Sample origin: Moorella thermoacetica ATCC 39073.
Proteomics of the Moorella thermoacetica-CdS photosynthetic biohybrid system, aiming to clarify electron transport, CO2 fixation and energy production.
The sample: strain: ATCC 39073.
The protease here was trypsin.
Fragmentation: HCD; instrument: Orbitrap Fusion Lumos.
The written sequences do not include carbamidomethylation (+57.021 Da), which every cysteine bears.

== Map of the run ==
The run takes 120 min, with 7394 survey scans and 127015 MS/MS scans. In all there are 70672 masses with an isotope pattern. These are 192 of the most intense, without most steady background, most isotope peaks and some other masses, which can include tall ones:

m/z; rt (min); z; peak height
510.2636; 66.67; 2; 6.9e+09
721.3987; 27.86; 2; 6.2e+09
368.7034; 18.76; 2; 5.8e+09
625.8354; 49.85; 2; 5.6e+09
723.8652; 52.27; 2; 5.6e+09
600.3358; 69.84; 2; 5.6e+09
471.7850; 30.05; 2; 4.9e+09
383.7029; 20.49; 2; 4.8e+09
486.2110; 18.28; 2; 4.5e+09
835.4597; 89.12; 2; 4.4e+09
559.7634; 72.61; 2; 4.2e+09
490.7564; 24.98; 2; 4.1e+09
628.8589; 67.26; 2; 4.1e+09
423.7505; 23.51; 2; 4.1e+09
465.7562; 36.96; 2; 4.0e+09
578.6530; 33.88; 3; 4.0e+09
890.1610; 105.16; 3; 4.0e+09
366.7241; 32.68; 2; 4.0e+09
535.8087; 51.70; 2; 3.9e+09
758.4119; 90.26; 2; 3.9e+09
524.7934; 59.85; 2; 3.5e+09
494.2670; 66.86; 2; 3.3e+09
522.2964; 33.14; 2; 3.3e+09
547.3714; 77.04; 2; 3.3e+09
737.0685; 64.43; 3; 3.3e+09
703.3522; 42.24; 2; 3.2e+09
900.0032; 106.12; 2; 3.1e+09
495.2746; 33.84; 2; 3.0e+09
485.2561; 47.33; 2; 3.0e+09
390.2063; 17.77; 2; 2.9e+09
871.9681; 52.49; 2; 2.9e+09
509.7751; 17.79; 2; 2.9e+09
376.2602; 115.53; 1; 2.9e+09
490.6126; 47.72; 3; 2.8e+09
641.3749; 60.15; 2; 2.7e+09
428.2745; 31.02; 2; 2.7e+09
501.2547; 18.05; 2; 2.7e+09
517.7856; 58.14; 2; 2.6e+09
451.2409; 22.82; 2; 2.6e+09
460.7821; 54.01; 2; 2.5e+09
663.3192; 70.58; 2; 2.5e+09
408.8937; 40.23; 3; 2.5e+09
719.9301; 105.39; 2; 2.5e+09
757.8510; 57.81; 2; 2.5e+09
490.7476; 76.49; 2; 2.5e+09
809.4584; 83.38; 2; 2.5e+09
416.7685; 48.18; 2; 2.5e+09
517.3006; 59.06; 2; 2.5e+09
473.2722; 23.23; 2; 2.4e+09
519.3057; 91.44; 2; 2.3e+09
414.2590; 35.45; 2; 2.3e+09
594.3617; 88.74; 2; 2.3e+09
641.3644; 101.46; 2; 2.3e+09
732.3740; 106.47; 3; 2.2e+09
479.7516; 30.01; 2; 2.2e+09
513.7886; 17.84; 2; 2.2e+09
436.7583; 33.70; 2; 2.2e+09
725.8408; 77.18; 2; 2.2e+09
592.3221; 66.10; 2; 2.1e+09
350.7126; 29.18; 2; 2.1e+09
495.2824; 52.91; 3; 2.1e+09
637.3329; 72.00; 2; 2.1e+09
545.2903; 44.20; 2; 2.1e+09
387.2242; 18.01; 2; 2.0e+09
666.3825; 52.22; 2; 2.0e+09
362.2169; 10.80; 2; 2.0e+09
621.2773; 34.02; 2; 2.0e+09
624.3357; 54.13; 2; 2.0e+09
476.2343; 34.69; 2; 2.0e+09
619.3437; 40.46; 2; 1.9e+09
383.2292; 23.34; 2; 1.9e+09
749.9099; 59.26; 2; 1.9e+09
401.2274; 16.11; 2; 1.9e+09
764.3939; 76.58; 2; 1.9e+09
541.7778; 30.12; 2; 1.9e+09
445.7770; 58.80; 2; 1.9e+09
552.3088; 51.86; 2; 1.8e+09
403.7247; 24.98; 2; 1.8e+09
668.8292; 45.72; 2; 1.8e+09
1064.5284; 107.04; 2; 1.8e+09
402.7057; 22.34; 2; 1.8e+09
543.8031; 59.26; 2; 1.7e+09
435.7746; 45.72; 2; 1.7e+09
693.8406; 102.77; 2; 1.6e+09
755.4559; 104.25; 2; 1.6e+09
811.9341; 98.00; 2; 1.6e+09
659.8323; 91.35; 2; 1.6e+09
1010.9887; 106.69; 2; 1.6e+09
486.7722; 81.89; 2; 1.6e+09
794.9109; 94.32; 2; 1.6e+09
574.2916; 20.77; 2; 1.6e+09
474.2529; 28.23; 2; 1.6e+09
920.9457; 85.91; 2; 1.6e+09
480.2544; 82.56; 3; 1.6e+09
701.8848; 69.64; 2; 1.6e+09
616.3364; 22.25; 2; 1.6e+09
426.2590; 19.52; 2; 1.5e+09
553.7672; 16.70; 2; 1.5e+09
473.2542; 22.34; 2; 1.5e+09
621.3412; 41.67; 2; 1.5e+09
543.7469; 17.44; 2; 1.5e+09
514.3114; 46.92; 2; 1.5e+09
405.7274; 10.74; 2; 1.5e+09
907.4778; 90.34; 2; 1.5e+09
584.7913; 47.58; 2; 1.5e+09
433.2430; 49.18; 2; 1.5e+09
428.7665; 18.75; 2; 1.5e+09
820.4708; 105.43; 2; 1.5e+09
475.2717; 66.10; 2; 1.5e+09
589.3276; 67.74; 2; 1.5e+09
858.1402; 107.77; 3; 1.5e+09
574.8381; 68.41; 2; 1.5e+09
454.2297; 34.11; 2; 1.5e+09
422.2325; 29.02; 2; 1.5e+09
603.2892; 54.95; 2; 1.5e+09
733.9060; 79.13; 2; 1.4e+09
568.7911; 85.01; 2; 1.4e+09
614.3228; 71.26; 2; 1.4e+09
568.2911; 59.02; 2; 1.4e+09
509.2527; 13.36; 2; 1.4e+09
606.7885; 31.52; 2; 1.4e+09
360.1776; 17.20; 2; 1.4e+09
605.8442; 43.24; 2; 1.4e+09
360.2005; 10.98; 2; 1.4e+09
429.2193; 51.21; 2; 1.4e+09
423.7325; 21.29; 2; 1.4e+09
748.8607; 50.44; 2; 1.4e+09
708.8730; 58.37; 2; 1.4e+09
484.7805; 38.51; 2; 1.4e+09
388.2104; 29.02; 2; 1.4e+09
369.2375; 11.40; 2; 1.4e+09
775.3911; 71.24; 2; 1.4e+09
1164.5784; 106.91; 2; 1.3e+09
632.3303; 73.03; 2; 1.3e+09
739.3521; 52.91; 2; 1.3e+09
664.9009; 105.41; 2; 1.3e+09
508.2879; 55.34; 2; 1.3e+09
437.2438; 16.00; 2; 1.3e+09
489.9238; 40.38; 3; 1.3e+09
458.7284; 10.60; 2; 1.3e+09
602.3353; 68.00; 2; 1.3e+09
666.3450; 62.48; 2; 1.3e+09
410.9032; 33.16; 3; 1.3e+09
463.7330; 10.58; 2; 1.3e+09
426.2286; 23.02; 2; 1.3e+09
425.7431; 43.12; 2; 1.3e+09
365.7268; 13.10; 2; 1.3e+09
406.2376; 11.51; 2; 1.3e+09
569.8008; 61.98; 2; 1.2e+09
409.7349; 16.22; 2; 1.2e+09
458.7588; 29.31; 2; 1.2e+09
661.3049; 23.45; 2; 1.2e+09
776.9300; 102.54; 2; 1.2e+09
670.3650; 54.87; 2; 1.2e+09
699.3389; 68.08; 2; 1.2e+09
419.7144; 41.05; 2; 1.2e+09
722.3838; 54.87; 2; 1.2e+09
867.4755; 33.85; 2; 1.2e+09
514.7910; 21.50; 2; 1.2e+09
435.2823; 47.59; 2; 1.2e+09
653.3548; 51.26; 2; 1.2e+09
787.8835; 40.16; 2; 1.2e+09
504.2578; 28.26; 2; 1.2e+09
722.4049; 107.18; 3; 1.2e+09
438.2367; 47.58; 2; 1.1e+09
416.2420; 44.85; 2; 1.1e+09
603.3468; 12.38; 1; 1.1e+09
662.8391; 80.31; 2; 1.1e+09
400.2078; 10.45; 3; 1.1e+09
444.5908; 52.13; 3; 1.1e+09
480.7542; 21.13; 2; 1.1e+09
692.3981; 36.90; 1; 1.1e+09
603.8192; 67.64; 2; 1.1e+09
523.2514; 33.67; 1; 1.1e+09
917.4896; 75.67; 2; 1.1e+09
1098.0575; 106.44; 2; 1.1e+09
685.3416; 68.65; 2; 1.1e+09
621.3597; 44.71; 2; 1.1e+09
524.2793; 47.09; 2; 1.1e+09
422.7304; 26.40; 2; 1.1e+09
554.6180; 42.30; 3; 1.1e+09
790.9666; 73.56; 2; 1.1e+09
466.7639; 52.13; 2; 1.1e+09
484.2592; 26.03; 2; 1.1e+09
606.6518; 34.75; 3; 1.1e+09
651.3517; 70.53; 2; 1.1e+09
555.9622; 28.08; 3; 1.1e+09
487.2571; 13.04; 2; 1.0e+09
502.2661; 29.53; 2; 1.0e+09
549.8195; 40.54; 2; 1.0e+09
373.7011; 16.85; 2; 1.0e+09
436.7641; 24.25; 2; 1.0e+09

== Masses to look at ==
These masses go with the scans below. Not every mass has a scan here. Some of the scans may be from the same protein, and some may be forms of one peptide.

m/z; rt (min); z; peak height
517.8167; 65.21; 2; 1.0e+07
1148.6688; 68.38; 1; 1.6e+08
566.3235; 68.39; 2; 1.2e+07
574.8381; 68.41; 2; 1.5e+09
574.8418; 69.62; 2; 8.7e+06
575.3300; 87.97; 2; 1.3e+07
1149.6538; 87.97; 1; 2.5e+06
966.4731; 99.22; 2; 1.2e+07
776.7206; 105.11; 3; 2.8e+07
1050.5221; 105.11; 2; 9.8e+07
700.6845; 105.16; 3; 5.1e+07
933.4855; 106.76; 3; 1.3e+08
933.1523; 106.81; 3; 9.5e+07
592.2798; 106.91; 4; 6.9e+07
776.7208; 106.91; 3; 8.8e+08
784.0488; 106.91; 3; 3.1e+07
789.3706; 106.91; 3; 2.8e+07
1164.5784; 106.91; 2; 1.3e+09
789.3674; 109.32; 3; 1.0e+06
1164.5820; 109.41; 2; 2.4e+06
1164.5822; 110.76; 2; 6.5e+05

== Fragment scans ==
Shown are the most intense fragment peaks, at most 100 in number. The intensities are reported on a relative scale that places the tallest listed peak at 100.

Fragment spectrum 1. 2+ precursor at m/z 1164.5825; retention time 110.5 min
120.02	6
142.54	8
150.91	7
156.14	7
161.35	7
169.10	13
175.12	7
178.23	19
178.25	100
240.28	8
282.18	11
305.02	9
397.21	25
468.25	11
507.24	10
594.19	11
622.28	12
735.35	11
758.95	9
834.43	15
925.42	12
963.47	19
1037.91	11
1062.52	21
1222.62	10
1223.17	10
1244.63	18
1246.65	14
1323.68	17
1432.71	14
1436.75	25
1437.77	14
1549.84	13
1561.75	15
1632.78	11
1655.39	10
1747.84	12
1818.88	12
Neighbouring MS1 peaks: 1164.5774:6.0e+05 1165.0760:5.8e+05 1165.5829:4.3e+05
ID: IDPALADAEGEAIVEVLDSEGSK
Confidence: 99%
Peak assignments:
b4: 397.21
y10: 1062.52
y9: 963.47
y15: 1561.75
y8: 834.43
y12: 1246.65
y14: 1432.71
y18: 1818.88
y6: 622.28
y17: 1747.84
y16: 1632.78
internal PAL: 282.18
internal PALAD: 468.25
y7: 735.35
y5: 507.24

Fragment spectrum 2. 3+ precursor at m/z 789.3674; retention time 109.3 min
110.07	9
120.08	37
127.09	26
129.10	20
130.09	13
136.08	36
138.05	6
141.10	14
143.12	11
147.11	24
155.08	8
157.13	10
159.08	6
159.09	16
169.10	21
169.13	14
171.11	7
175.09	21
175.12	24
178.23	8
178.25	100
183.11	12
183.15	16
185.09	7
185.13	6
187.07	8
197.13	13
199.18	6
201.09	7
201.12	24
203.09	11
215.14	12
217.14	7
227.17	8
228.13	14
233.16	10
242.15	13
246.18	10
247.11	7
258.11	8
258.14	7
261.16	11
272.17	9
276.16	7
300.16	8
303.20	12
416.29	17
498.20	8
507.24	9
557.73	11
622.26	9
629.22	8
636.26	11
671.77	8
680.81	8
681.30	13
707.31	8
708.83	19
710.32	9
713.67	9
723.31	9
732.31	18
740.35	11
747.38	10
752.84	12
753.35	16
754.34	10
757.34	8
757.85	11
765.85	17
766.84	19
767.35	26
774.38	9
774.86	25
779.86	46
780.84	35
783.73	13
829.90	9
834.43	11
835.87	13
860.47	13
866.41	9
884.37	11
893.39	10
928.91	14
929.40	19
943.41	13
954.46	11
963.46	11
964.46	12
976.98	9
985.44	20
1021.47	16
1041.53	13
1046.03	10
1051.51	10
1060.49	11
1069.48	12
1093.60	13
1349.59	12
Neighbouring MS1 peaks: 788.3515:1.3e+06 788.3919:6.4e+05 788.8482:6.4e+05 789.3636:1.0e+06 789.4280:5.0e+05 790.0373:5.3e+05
ID: IDPALADAEGEAIVEVLDSEGSK plus a calcium ion in place of two protons (+37.947 Da), site not determined
Confidence: 40%
Close rivals: something unlisted (confidence 60%)
Peak assignments:
a2: 201.12
y1: 147.11
y1-H2O: 129.10
y19++: 985.44
y18++ 13C: 929.40
y18++: 928.91
y16++: 835.87
y1-NH3: 130.09
y9 13C: 964.46
y21++: 1069.48
y17-H2O++: 884.37
y8: 834.43
y9: 963.46
y21-H2O++: 1060.49
y17++: 893.39
y6: 622.26
y5: 507.24

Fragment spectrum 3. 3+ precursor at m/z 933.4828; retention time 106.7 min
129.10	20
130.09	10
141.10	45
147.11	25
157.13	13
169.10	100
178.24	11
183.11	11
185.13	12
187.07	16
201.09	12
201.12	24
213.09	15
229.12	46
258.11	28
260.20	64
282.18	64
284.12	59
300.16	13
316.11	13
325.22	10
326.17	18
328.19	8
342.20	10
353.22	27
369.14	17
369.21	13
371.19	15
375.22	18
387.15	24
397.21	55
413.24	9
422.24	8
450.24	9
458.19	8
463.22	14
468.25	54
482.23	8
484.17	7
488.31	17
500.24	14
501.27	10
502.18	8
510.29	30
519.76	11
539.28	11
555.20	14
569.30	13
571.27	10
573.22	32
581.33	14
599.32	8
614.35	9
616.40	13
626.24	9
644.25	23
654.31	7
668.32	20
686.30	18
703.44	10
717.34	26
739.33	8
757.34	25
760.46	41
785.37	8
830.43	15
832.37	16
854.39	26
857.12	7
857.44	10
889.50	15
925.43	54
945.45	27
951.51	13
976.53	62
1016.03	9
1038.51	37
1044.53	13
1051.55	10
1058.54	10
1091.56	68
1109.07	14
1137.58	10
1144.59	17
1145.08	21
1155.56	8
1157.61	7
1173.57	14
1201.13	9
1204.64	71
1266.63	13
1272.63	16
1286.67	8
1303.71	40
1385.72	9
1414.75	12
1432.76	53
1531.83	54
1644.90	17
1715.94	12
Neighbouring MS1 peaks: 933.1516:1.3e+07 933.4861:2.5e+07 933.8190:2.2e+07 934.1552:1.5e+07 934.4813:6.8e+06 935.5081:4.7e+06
ID: IDPALADAEGEAIVEVLDSEGSKLDIK picked at isotope +1
Confidence: 99%
Peak assignments:
internal PA: 169.10
y11: 1204.64
y10: 1091.56
y2: 260.20
internal PAL: 282.18
y9: 976.53
internal DPA: 284.12
b4: 397.21
internal PALAD: 468.25
y14: 1531.83
y13: 1432.76
b2: 229.12
internal PA-CO: 141.10
y7: 760.46
y12: 1303.71
b5: 510.29
internal ADA: 258.11
internal PALA: 353.22
y1: 147.11
a2: 201.12
internal ADAE: 387.15
y1-H2O: 129.10
b3: 326.17
y3: 375.22
y15: 1644.90
y4: 488.31
internal AD: 187.07
internal ALAD: 371.19
y8: 889.50
internal DP: 213.09
b6: 581.33
y21++: 1109.07
internal AL-CO: 157.13
internal DAE: 316.11
y18++: 951.51
internal LAD: 300.16
a4: 369.21
b13: 1266.63
y5: 616.40
internal AL: 185.13
internal AE: 201.09
y13-H2O: 1414.75
y16: 1715.94
internal PALADA: 539.28
internal IVE: 342.20
y6: 703.44
y20++: 1051.55
y1-NH3: 130.09
y23++: 1201.13
internal EAIV: 413.24
y19++: 1016.03
b23++: 1155.56
internal VEV: 328.19
y25+++: 857.12

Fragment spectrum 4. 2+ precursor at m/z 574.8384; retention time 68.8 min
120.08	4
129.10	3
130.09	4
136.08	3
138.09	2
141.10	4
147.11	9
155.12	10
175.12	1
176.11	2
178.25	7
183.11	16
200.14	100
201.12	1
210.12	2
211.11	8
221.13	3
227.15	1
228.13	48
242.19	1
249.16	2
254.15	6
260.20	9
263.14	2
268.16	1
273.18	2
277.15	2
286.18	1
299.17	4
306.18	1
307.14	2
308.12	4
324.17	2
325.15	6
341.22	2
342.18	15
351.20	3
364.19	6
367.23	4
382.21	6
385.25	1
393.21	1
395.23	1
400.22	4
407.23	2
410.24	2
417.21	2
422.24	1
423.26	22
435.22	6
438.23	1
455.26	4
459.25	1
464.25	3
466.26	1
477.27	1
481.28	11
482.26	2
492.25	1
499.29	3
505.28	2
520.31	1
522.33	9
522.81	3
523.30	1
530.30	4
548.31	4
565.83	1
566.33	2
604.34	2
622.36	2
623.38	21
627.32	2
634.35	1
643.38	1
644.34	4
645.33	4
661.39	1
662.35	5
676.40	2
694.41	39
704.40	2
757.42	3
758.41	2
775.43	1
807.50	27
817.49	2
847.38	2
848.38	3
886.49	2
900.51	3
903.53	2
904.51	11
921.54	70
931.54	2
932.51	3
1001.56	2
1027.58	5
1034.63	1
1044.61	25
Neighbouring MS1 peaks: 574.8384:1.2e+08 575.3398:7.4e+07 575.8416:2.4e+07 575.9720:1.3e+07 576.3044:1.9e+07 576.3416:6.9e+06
ID: NLNLATVYIK
Confidence: 99%
Peak assignments:
a2: 200.14
y8: 921.54
b2: 228.13
y6: 694.41
y7: 807.50
y3: 423.26
y5: 623.38
internal TV-H2O: 183.11
b3: 342.18
y8-NH3: 904.51
y2: 260.20
y1: 147.11
y4: 522.33
b2-NH3: 211.11
b3-NH3: 325.15
internal ATVY: 435.22
internal TVY: 364.19
y1-NH3: 130.09
internal NLA: 299.17
b4: 455.26
internal NLAT: 400.22
Y immonium: 136.08
y1-H2O: 129.10
internal YI-CO: 249.16
y6-H2O: 676.40
internal VY: 263.14
y8-H2O: 903.53
internal LNL: 341.22
b2-H2O: 210.12
internal YI: 277.15
b3-H2O: 324.17
y9: 1034.63
internal LATV: 385.25
y2-H2O: 242.19
internal TV: 201.12
internal TVYI: 477.27
b4-NH3: 438.23
internal LAT: 286.18
internal LAT-H2O: 268.16

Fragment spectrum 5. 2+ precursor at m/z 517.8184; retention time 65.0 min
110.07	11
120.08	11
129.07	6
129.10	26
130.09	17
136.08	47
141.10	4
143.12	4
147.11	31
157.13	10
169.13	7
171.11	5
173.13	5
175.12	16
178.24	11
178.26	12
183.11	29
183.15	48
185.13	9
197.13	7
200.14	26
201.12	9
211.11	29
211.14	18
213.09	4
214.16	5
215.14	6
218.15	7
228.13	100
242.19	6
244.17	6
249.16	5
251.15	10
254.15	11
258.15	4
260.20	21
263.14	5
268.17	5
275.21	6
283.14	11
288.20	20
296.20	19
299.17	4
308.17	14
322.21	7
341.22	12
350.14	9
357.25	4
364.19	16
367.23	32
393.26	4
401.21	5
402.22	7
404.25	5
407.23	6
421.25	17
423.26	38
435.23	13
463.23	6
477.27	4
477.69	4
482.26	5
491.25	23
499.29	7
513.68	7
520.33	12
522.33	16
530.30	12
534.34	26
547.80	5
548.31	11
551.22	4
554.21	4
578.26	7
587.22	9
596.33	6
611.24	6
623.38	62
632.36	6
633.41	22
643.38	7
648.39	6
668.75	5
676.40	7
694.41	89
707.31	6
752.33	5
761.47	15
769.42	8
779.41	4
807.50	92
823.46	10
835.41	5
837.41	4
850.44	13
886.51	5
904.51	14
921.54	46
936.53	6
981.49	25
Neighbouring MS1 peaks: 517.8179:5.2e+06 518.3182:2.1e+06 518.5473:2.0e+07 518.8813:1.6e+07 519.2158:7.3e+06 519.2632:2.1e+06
Relative to scan 4, this peptide measures about 114.04 Da lighter. The peaks in common include scan 4's y1, y2, y3, y4, y5, y6, y7 and y8. Shifted by that mass: that scan's b3 to 228.13 (b2 here), b4 to 341.22 (b3 here).
ID: LNLATVYIK
Confidence: 99%
Peak assignments:
b2: 228.13
y7: 807.50
y6: 694.41
y5: 623.38
Y immonium: 136.08
y8: 921.54
y3: 423.26
y1: 147.11
internal TV-H2O: 183.11
b2-NH3: 211.11
y1-H2O: 129.10
a2: 200.14
y2: 260.20
y1-NH3: 130.09
internal TVY: 364.19
y4: 522.33
y8-NH3: 904.51
internal ATVY: 435.23
b3: 341.22
internal LA-CO: 157.13
internal TV: 201.12
internal LA: 185.13
y6-H2O: 676.40
y2-H2O: 242.19
internal VY: 263.14
internal TV-CO: 173.13
y7++: 404.25
internal TVYI: 477.27
internal NLA: 299.17

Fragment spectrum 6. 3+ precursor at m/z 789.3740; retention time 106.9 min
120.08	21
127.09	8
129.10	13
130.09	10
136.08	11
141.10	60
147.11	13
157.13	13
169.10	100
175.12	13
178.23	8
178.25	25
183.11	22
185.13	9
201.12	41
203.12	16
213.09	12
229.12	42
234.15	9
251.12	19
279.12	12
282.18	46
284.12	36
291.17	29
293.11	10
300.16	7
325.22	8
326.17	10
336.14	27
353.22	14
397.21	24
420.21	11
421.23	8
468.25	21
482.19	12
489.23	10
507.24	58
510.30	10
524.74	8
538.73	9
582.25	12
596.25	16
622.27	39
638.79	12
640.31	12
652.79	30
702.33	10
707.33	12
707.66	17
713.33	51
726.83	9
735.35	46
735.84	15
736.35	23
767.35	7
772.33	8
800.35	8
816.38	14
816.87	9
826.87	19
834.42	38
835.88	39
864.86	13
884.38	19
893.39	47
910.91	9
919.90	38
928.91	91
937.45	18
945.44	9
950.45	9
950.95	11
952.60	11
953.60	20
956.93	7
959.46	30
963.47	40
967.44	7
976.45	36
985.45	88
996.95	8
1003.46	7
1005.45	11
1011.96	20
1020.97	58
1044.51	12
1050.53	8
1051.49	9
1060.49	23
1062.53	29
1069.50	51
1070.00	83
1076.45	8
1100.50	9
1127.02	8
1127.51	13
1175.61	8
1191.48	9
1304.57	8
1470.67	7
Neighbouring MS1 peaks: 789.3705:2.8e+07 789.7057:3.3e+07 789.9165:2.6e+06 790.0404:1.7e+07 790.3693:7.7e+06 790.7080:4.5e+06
Relative to scan 1, the neutral mass is about 37.95 Da heavier. Recurring here: scan 1's b4, y5, y6, y7, y8, y9 and y10. Shifted by that mass: scan 1's y14 to 1470.67.
ID: IDPALADAEGEAIVEVLDSEGSK with a potassium ion in place of a proton (+37.956 Da) (unlocalised)
Confidence: 90%
Peak assignments:
internal PA: 169.10
y18++: 928.91
y19++: 985.45
y21++ 13C: 1070.00
internal PA-CO: 141.10
y20++: 1020.97
y5: 507.24
y21++: 1069.50
y21+++: 713.33
y17++: 893.39
y7: 735.35
internal PAL: 282.18
b2: 229.12
a2: 201.12
y9: 963.47
y6: 622.27
y16++: 835.88
y8: 834.42
y18-H2O++: 919.90
internal DPA: 284.12
y19-H2O++: 976.45
y10: 1062.53
y3: 291.17
b4: 397.21
y14++ 13C: 736.35
y21-H2O++: 1060.49
internal PALAD: 468.25
y20-H2O++: 1011.96
y16-H2O++: 826.87
y17-H2O++: 884.38
y14++: 735.84
internal PALA: 353.22
internal AL-CO: 157.13
y22++ 13C: 1127.51
y1-H2O: 129.10
y1: 147.11
y10-H2O: 1044.51
internal DP: 213.09
y13++: 707.33
y4: 420.21
y5-H2O: 489.23
y1-NH3: 130.09
b3: 326.17
b5: 510.30
b12: 1191.48
internal AL: 185.13
y14-H2O++: 726.83
y2: 234.15
y9-H2O: 945.44
y22++: 1127.02
y15++: 800.35
y11: 1175.61
b13: 1304.57
y14: 1470.67
internal LAD: 300.16

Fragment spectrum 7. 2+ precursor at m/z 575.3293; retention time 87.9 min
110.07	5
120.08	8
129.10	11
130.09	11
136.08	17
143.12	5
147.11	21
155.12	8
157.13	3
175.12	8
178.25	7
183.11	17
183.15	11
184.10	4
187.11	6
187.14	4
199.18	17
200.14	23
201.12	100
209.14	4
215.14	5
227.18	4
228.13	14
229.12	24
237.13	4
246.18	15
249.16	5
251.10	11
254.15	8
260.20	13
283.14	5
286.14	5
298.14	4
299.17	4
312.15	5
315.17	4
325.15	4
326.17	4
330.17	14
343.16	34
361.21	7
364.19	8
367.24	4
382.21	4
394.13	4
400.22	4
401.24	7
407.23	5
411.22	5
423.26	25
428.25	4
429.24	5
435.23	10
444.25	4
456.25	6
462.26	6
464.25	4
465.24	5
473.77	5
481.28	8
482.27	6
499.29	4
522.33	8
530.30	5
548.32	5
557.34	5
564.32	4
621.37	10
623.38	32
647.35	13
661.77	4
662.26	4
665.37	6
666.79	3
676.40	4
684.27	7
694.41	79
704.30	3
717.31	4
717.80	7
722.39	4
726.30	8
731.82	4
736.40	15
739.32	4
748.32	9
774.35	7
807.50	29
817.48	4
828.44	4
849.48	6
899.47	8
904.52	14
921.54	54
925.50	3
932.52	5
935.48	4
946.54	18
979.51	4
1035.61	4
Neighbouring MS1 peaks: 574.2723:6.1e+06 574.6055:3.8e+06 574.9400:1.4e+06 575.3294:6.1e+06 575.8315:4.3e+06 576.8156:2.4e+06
Compared with scan 4, this peptide measures about 0.98 Da heavier. Recurring here: scan 4's y1, y2, y3, y4, y5, y6, y7 and y8. Moved by the same mass: scan 4's b2 to 229.12, b3 to 343.16, b4 to 456.25.
ID: N(deam)LNLATVYIK
Confidence: 95%
Peak assignments:
a2: 201.12
y6: 694.41
y8: 921.54
b3: 343.16
y5: 623.38
y7: 807.50
y3: 423.26
b2: 229.12
internal LN-CO: 200.14
y1: 147.11
Y immonium: 136.08
internal LN: 228.13
y8-NH3: 904.52
y2: 260.20
y1-H2O: 129.10
y1-NH3: 130.09
internal ATVY: 435.23
internal TVY: 364.19
y4: 522.33
b4: 456.25
b3-H2O: 325.15
a4: 428.25
internal NLA: 299.17
internal NLAT: 400.22
a3: 315.17
y6-H2O: 676.40

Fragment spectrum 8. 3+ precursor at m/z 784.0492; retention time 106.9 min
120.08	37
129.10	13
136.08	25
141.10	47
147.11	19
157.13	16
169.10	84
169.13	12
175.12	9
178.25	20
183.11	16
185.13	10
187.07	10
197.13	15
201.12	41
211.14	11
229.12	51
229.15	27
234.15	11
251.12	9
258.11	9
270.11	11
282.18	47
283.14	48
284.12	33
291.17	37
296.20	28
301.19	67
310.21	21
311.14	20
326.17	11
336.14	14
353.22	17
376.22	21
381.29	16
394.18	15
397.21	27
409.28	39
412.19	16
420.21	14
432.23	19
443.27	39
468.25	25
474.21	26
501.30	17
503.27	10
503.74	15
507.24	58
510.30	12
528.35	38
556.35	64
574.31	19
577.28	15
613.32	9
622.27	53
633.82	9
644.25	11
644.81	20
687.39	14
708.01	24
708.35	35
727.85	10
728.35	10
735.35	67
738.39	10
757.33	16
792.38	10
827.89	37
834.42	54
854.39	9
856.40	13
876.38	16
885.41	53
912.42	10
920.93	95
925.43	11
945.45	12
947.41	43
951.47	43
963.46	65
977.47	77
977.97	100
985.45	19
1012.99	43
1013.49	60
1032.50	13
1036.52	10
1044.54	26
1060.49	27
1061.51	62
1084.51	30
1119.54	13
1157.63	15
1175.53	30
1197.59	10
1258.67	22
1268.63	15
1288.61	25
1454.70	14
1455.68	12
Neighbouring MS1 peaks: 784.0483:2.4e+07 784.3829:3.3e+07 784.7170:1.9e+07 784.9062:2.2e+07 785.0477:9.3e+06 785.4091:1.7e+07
Compared with scan 1, this peptide measures about 21.98 Da heavier. The peaks in common include scan 1's b4, y5, y6, y7 and y8. Moved by the same mass: that scan's y9 to 985.45, y10 to 1084.51, y12 to 1268.63, y14 to 1454.70.
ID: IDPALADAEGEAIVEVLDSEGSK and a sodium ion in place of a proton (+21.982 Da), position not fixed by the fragments
Confidence: 90%
Peak assignments:
y19++ 13C: 977.97
y18++: 920.93
y19++: 977.47
y7: 735.35
y21++: 1061.51
y20++ 13C: 1013.49
y5: 507.24
y8: 834.42
y6: 622.27
y17++: 885.41
b2: 229.12
internal PAL: 282.18
y20++: 1012.99
a2: 201.12
y16++: 827.89
y3: 291.17
y21+++ 13C: 708.35
internal DPA: 284.12
y10: 1084.51
b4: 397.21
internal PALAD: 468.25
y21+++: 708.01
y9: 985.45
y1: 147.11
internal PALA: 353.22
y12: 1268.63
y14: 1454.70
y4: 420.21
y1-H2O: 129.10
b5: 510.30
b3: 326.17
y2: 234.15
y15++: 792.38
y14++ 13C: 728.35
y14++: 727.85
y18-NH3++: 912.42
internal ADA: 258.11

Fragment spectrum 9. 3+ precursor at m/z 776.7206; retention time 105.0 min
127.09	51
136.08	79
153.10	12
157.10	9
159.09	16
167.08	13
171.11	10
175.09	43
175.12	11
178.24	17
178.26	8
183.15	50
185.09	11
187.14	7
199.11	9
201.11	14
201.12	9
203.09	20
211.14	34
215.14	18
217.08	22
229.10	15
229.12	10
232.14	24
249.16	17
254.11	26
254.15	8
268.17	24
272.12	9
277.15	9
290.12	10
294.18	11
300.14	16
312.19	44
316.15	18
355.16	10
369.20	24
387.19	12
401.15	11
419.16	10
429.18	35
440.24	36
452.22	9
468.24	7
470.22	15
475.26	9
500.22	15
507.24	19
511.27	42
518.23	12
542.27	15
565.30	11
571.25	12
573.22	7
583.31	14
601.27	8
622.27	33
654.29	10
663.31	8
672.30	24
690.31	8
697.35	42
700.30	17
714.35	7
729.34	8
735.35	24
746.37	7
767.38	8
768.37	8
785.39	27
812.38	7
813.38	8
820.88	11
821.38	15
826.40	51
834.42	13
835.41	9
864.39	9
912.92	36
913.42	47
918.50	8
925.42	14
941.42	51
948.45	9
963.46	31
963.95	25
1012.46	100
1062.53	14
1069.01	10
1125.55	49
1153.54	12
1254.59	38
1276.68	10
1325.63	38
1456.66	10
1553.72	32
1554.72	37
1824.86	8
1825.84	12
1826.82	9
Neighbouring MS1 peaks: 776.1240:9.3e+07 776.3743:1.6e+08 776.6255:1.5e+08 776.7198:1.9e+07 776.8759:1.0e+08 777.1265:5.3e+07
The same neutral mass as scan 1, in a different charge state, but 5 min earlier. The peaks in common include that scan's y5, y6, y7, y8, y9 and y10.
ID: IDPALADAEGEAIVEVLDSEGSK
Confidence: 90%
Peak assignments:
a12: 1125.55
y6: 622.27
y9: 963.46
y7: 735.35
y5: 507.24
y10: 1062.53
y8: 834.42
b12: 1153.54
a2: 201.12
b8: 767.38

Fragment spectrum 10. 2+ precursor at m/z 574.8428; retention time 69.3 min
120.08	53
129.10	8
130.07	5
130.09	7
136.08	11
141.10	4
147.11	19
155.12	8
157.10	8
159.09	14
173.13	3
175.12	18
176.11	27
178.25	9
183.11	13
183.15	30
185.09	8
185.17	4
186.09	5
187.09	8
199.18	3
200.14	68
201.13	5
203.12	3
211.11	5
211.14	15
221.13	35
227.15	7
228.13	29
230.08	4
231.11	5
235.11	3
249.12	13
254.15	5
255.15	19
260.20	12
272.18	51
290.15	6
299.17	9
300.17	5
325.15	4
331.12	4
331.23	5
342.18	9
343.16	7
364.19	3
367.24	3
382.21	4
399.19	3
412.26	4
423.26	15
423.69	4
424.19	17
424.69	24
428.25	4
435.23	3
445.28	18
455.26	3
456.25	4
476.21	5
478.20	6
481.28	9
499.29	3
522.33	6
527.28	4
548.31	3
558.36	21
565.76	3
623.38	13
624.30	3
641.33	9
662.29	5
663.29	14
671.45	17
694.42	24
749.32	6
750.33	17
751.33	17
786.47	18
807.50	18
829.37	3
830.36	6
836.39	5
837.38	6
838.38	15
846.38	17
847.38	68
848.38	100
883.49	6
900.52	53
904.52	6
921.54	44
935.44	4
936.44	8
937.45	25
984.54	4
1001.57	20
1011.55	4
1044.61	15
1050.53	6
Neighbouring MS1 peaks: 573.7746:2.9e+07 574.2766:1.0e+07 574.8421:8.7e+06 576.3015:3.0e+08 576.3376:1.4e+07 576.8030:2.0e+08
Same precursor as scan 4. Shared peaks include that scan's y1, y2, y3, y4, y5, y6, y7 and y8.
ID: NLNLATVYIK
Confidence: 90%
Peak assignments:
a2: 200.14
y8: 921.54
b2: 228.13
y6: 694.42
y1: 147.11
y7: 807.50
y3: 423.26
y5: 623.38
y2: 260.20
Y immonium: 136.08
internal NLA: 299.17
b3: 342.18
y1-H2O: 129.10
y1-NH3: 130.09
y8-NH3: 904.52
y4: 522.33
b2-NH3: 211.11
internal LNLA: 412.26
b9-H2O: 984.54
b3-NH3: 325.15
internal ATVY: 435.23
b4: 455.26
internal TVY: 364.19
Likely interfering peptide: FTNDLINAIK, 2+, precursor 574.82. Ions: b2 249.12, y3 331.23, y4 445.28, y5 558.36, y6 671.45, y7 786.47, y8 900.52, y9 1001.57

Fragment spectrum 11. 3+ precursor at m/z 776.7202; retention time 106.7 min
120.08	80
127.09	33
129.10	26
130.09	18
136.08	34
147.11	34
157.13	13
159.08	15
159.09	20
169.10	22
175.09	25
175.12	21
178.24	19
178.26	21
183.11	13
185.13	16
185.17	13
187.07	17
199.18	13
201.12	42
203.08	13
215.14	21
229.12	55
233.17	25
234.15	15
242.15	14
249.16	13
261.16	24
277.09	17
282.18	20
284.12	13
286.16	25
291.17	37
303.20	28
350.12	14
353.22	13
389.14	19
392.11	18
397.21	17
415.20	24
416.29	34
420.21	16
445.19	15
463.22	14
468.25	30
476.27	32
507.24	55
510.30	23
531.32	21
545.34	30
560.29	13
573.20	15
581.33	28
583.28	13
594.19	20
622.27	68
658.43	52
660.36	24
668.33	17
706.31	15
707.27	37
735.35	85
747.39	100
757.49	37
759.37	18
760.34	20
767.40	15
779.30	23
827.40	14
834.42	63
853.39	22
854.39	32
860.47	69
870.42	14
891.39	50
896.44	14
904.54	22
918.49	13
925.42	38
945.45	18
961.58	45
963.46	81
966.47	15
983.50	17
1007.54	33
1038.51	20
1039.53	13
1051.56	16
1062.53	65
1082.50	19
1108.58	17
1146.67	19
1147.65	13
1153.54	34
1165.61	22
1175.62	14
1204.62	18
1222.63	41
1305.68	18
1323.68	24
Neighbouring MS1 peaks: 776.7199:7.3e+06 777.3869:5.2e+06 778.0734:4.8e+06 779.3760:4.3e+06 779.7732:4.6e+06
The same precursor as scan 9, but 2 min later. Shared peaks include scan 9's b12, y5, y6, y7, y8, y9 and y10.
ID: IDPALADAEGEAIVEVLDSEGSK
Confidence: 99%
Peak assignments:
y7: 735.35
y9: 963.46
y6: 622.27
y10: 1062.53
y8: 834.42
b2: 229.12
y5: 507.24
a2: 201.12
y3: 291.17
y1: 147.11
b12: 1153.54
internal PALAD: 468.25
b6: 581.33
y1-H2O: 129.10
b5: 510.30
internal PAL: 282.18
b11: 1082.50
y9-H2O: 945.45
y1-NH3: 130.09
b4: 397.21
y4: 420.21
y2: 234.15
internal LDSE: 445.19
y19++: 966.47
b8: 767.40
y11: 1175.62
b9: 896.44
internal PALA: 353.22
internal DPA: 284.12
Likely interfering peptide: QNLTHEFIQAGQGFVISVLAR, 3+, precursor 776.76. Ions: y1 175.12, y5 545.34, y6 658.43, y7 757.49, b7 870.42, y9 961.58, b8 983.50, y11 1146.67

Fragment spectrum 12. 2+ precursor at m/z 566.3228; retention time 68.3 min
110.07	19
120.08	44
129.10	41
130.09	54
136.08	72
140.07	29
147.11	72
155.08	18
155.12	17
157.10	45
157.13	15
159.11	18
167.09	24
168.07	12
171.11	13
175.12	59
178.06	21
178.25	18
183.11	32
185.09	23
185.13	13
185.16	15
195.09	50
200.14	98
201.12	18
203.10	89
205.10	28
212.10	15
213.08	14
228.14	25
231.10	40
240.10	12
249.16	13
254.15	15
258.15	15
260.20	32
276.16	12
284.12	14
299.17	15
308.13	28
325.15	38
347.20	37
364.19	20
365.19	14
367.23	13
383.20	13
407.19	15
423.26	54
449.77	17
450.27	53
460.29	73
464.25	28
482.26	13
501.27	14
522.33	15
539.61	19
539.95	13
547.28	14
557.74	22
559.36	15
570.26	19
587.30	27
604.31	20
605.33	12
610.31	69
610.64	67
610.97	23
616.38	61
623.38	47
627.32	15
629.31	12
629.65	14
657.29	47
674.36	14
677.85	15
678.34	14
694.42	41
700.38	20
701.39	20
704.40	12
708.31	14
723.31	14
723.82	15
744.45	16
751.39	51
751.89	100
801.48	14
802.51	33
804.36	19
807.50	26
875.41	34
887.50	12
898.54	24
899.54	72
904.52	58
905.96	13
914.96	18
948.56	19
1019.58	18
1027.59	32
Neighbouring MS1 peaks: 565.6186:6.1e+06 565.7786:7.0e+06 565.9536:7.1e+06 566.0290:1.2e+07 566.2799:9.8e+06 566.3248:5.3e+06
Against scan 4, this peptide measures about 17.03 Da lighter. Shared peaks include scan 4's b2, y1, y2, y3, y4, y5, y6 and y7. Moved by the same mass: that scan's b3 to 325.15, y8 to 904.52.
ID: NLN(-nh3)LATVYIK
Confidence: 75%
Close rivals: something unlisted (confidence 25%)
Peak assignments:
a2: 200.14
y1: 147.11
Y immonium: 136.08
b6: 610.31
y8: 904.52
y1-NH3: 130.09
y3: 423.26
y5: 623.38
y1-H2O: 129.10
y6: 694.42
b3: 325.15
y2: 260.20
b3-NH3: 308.13
y7: 807.50
b2: 228.14
internal TVY: 364.19
y4: 522.33
internal N(-nh3)LAT: 383.20
y8-NH3: 887.50

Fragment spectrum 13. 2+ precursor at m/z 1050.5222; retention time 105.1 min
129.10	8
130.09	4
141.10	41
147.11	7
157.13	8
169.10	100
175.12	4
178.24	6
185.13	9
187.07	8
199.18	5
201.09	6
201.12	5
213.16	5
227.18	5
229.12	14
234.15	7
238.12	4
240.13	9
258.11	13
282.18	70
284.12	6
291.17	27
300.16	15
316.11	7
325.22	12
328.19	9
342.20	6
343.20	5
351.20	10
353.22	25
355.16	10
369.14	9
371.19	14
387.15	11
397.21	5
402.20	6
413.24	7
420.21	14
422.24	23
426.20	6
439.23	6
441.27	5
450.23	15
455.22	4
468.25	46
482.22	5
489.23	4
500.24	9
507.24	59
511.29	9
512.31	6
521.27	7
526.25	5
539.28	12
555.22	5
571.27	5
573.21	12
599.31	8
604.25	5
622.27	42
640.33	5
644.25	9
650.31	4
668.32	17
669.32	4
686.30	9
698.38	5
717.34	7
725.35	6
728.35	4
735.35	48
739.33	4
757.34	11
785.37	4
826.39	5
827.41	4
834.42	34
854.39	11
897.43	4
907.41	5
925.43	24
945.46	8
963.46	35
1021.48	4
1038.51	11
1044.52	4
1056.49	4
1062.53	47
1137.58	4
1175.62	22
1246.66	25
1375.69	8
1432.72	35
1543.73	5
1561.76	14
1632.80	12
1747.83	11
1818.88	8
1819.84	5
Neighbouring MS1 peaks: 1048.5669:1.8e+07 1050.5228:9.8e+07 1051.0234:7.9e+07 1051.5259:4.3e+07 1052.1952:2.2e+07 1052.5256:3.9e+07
Compared with scan 11, the neutral mass is about 228.11 Da lighter. The peaks in common include that scan's y4, y5, y6, y7, y8, y9, y10 and y11. Moved by the same mass: scan 11's b4 to 169.10 (b2 here), b5 to 282.18 (b3 here), b6 to 353.22 (b4 here), b8 to 539.28 (b6 here), b9 to 668.32 (b7 here).
ID: PALADAEGEAIVEVLDSEGSK
Confidence: 99%
Peak assignments:
b2: 169.10
b3: 282.18
y5: 507.24
y7: 735.35
y10: 1062.53
b5: 468.25
y6: 622.27
a2: 141.10
y9: 963.46
y14: 1432.72
y8: 834.42
y3: 291.17
y12: 1246.66
b4: 353.22
b10: 925.43
y11: 1175.62
b7: 668.32
internal LAD: 300.16
b5-H2O: 450.23
y4: 420.21
y15: 1561.76
internal VE: 229.12
internal ALAD: 371.19
internal ADA: 258.11
y16: 1632.80
a4: 325.22
b6: 539.28
b9: 854.39
internal ADAE: 387.15
b11: 1038.51
y17: 1747.83
internal AL: 185.13
a6: 511.29
internal VEV: 328.19
internal AL-CO: 157.13
y9-H2O: 945.46
y13: 1375.69
internal AD: 187.07
y18: 1818.88
y1-H2O: 129.10
y2: 234.15
internal DAE: 316.11
b6-H2O: 521.27
internal EAIV: 413.24
y1: 147.11
y7-H2O: 717.34
internal IVE: 342.20
internal AE: 201.09
y4-H2O: 402.20
b8: 725.35
a7: 640.33
y6-H2O: 604.25
internal VE-CO: 201.12
b10-H2O: 907.41
internal IV: 213.16
a9: 826.39
internal IVEV: 441.27
y5-H2O: 489.23
b7-H2O: 650.31
y10-H2O: 1044.52
y1-NH3: 130.09
a10: 897.43
b12: 1137.58

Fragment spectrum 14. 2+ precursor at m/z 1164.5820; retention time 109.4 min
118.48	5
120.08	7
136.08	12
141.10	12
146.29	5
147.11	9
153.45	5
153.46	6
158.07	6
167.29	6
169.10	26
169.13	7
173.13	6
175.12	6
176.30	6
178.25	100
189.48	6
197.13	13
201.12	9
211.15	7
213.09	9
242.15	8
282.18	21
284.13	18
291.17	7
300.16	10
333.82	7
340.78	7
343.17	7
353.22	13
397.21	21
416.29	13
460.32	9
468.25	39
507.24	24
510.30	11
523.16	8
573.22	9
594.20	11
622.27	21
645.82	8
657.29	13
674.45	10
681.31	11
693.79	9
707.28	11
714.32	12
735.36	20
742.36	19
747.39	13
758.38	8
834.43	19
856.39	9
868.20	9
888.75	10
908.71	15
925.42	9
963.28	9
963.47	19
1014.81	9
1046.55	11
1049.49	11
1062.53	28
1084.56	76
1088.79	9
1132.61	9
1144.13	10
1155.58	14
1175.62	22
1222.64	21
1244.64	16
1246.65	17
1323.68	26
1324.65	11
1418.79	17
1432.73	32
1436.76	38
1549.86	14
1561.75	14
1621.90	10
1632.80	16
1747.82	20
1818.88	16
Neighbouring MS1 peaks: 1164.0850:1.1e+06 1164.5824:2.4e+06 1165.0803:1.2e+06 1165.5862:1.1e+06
The same precursor as scan 1. The peaks in common include scan 1's y9, y10, y12, y14, y15, y16, y17 and y18.
ID: IDPALADAEGEAIVEVLDSEGSK
Confidence: 99%
Peak assignments:
internal PALAD: 468.25
y14: 1432.73
y10: 1062.53
y5: 507.24
y11: 1175.62
y6: 622.27
b4: 397.21
internal PAL: 282.18
y7: 735.36
y17: 1747.82
y9: 963.47
y8: 834.43
internal DPA: 284.13
y12: 1246.65
y18: 1818.88
y16: 1632.80
y15: 1561.75
parent-H2O++: 1155.58
internal PALA: 353.22
b5: 510.30
internal LAD: 300.16
y1: 147.11
a2: 201.12
y3: 291.17

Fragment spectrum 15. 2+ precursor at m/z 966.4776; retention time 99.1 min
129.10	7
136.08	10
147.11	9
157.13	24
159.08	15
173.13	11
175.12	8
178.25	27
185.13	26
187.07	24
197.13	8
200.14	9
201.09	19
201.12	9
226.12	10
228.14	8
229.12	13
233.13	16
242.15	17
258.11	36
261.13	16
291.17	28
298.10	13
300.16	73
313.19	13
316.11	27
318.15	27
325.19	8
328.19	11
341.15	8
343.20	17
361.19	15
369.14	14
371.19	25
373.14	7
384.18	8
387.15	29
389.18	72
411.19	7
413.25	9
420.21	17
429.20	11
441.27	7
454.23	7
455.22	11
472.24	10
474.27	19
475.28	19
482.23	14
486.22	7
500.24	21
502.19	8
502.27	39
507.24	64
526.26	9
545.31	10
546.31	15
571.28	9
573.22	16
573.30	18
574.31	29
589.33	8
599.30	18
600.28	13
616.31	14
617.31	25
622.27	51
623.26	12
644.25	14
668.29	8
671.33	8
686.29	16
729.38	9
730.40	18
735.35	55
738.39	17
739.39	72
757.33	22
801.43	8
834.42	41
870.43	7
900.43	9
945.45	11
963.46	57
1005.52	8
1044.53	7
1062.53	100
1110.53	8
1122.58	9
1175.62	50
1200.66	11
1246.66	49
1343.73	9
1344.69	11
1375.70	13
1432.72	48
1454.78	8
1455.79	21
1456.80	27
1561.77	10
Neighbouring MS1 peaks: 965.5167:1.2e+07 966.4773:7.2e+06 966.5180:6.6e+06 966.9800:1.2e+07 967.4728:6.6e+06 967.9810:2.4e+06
Relative to scan 13, this peptide measures about 168.09 Da lighter. The peaks in common include scan 13's y8, y9, y10, y11, y12, y13, y14 and y15. Moved by the same mass: that scan's b4 to 185.13 (b2 here), b5 to 300.16 (b3 here), b6 to 371.19 (b4 here), b7 to 500.24 (b5 here), b9 to 686.29 (b7 here).
ID: LADAEGEAIVEVLDSEGSK
Confidence: 99%
Peak assignments:
y10: 1062.53
b3: 300.16
y5: 507.24
y9: 963.46
y7: 735.35
y6: 622.27
y11: 1175.62
y12: 1246.66
y14: 1432.72
y8: 834.42
internal ADA: 258.11
internal ADAE: 387.15
y3: 291.17
internal DAE: 316.11
b2: 185.13
b4: 371.19
internal AD: 187.07
a2: 157.13
b8: 757.33
b5: 500.24
internal AE: 201.09
a4: 343.20
y4: 420.21
b7: 686.29
internal AD-CO: 159.08
b5-H2O: 482.23
y13: 1375.70
internal DAE-H2O: 298.10
internal VE: 229.12
internal VEV: 328.19
y9-H2O: 945.45
y15: 1561.77
a5: 472.24
y1: 147.11
internal VE-CO: 201.12
b7-H2O: 668.29
internal IVEV: 441.27
y1-H2O: 129.10

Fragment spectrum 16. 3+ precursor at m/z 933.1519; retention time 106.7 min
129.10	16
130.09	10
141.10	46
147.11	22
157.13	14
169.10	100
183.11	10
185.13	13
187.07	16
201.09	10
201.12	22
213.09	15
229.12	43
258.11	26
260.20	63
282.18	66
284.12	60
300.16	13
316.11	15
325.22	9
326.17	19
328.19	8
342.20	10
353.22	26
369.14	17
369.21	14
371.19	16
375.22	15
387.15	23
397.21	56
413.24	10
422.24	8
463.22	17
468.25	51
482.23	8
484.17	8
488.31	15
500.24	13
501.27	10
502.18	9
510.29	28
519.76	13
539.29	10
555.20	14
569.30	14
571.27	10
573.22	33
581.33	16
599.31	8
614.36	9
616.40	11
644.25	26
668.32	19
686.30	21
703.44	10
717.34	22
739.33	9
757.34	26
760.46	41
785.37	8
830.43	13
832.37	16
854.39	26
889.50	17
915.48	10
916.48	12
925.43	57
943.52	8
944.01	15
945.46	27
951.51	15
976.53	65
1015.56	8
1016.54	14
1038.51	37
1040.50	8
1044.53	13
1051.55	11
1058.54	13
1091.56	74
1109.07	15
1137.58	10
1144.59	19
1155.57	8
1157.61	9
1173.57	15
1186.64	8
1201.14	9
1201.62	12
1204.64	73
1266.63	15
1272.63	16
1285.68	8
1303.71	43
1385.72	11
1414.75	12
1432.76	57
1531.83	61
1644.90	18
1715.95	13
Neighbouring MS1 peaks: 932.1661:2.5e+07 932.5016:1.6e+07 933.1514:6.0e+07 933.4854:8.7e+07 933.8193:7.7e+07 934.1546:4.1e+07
Relative to scan 1, this peptide measures about 469.28 Da heavier. The peaks in common include scan 1's b4. Moved by the same mass: scan 1's y5 to 976.53 (y9 here), y6 to 1091.56 (y10 here), y7 to 1204.64 (y11 here), y8 to 1303.71 (y12 here), y9 to 1432.76 (y13 here).
ID: IDPALADAEGEAIVEVLDSEGSKLDIK
Confidence: 99%
Peak assignments:
internal PA: 169.10
y10: 1091.56
y11: 1204.64
internal PAL: 282.18
y9: 976.53
y2: 260.20
y14: 1531.83
internal DPA: 284.12
y13: 1432.76
b4: 397.21
internal PALAD: 468.25
internal PA-CO: 141.10
b2: 229.12
y12: 1303.71
y7: 760.46
b5: 510.29
internal ADA: 258.11
internal PALA: 353.22
internal ADAE: 387.15
a2: 201.12
y1: 147.11
y22++: 1144.59
b3: 326.17
y15: 1644.90
y8: 889.50
internal AD: 187.07
y1-H2O: 129.10
b6: 581.33
internal ALAD: 371.19
y3: 375.22
y21++: 1109.07
y18++: 951.51
b13: 1266.63
y4: 488.31
internal DP: 213.09
internal DAE: 316.11
a4: 369.21
internal AL-CO: 157.13
y16: 1715.95
internal LAD: 300.16
internal AL: 185.13
y13-H2O: 1414.75
y5: 616.40
y20++: 1051.55
y1-NH3: 130.09
internal AE: 201.09
internal EAIV: 413.24
internal PALADA: 539.29
y6: 703.44
internal IVE: 342.20
internal VEV: 328.19
y11-H2O: 1186.64
b23++: 1155.57

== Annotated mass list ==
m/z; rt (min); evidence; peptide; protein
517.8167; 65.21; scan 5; LNLATVYIK; Copper amine oxidase-like protein (Q2RG10)
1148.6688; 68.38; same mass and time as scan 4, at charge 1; NLNLATVYIK; Copper amine oxidase-like protein (Q2RG10)
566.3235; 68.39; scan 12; NLN(-nh3)LATVYIK (uncertain); Copper amine oxidase-like protein (Q2RG10), if the peptide is right
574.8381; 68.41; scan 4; NLNLATVYIK; Copper amine oxidase-like protein (Q2RG10)
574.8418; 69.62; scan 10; NLNLATVYIK; Copper amine oxidase-like protein (Q2RG10)
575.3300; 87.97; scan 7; N(deam)LNLATVYIK; Copper amine oxidase-like protein (Q2RG10)
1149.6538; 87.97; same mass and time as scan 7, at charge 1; N(deam)LNLATVYIK; Copper amine oxidase-like protein (Q2RG10)
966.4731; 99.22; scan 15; LADAEGEAIVEVLDSEGSK; Copper amine oxidase-like protein (Q2RG10)
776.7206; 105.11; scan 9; IDPALADAEGEAIVEVLDSEGSK; Copper amine oxidase-like protein (Q2RG10)
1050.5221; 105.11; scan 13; PALADAEGEAIVEVLDSEGSK; Copper amine oxidase-like protein (Q2RG10)
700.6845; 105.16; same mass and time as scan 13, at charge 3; PALADAEGEAIVEVLDSEGSK; Copper amine oxidase-like protein (Q2RG10)
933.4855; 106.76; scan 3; IDPALADAEGEAIVEVLDSEGSKLDIK picked at isotope +1; Copper amine oxidase-like protein (Q2RG10)
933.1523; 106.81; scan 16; IDPALADAEGEAIVEVLDSEGSKLDIK; Copper amine oxidase-like protein (Q2RG10)
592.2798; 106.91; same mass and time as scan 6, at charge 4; IDPALADAEGEAIVEVLDSEGSK with a potassium ion in place of a proton (+37.956 Da); the site is not settled; Copper amine oxidase-like protein (Q2RG10)
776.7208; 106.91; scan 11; IDPALADAEGEAIVEVLDSEGSK; Copper amine oxidase-like protein (Q2RG10)
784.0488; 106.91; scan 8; IDPALADAEGEAIVEVLDSEGSK plus a sodium ion in place of a proton (+21.982 Da), site not determined; Copper amine oxidase-like protein (Q2RG10)
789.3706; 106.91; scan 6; IDPALADAEGEAIVEVLDSEGSK + a potassium ion in place of a proton (+37.956 Da) (site open); Copper amine oxidase-like protein (Q2RG10)
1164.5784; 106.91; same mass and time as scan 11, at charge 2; IDPALADAEGEAIVEVLDSEGSK; Copper amine oxidase-like protein (Q2RG10)
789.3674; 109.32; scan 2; IDPALADAEGEAIVEVLDSEGSK with a calcium ion in place of two protons (+37.947 Da) (unlocalised) (only a guess); Copper amine oxidase-like protein (Q2RG10), if the peptide is right
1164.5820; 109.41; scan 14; IDPALADAEGEAIVEVLDSEGSK; Copper amine oxidase-like protein (Q2RG10)
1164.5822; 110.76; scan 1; IDPALADAEGEAIVEVLDSEGSK; Copper amine oxidase-like protein (Q2RG10)

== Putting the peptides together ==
- Scans 1, 3, 4, 5, 6, 7, 8, 9, 10, 11, 13, 14, 15 and 16: 6 peptides of Copper amine oxidase-like protein (Moth_2343, Q2RG10). These scans cover residues 53-89 of its 751 residues. Scans 2 and 12 may belong here too.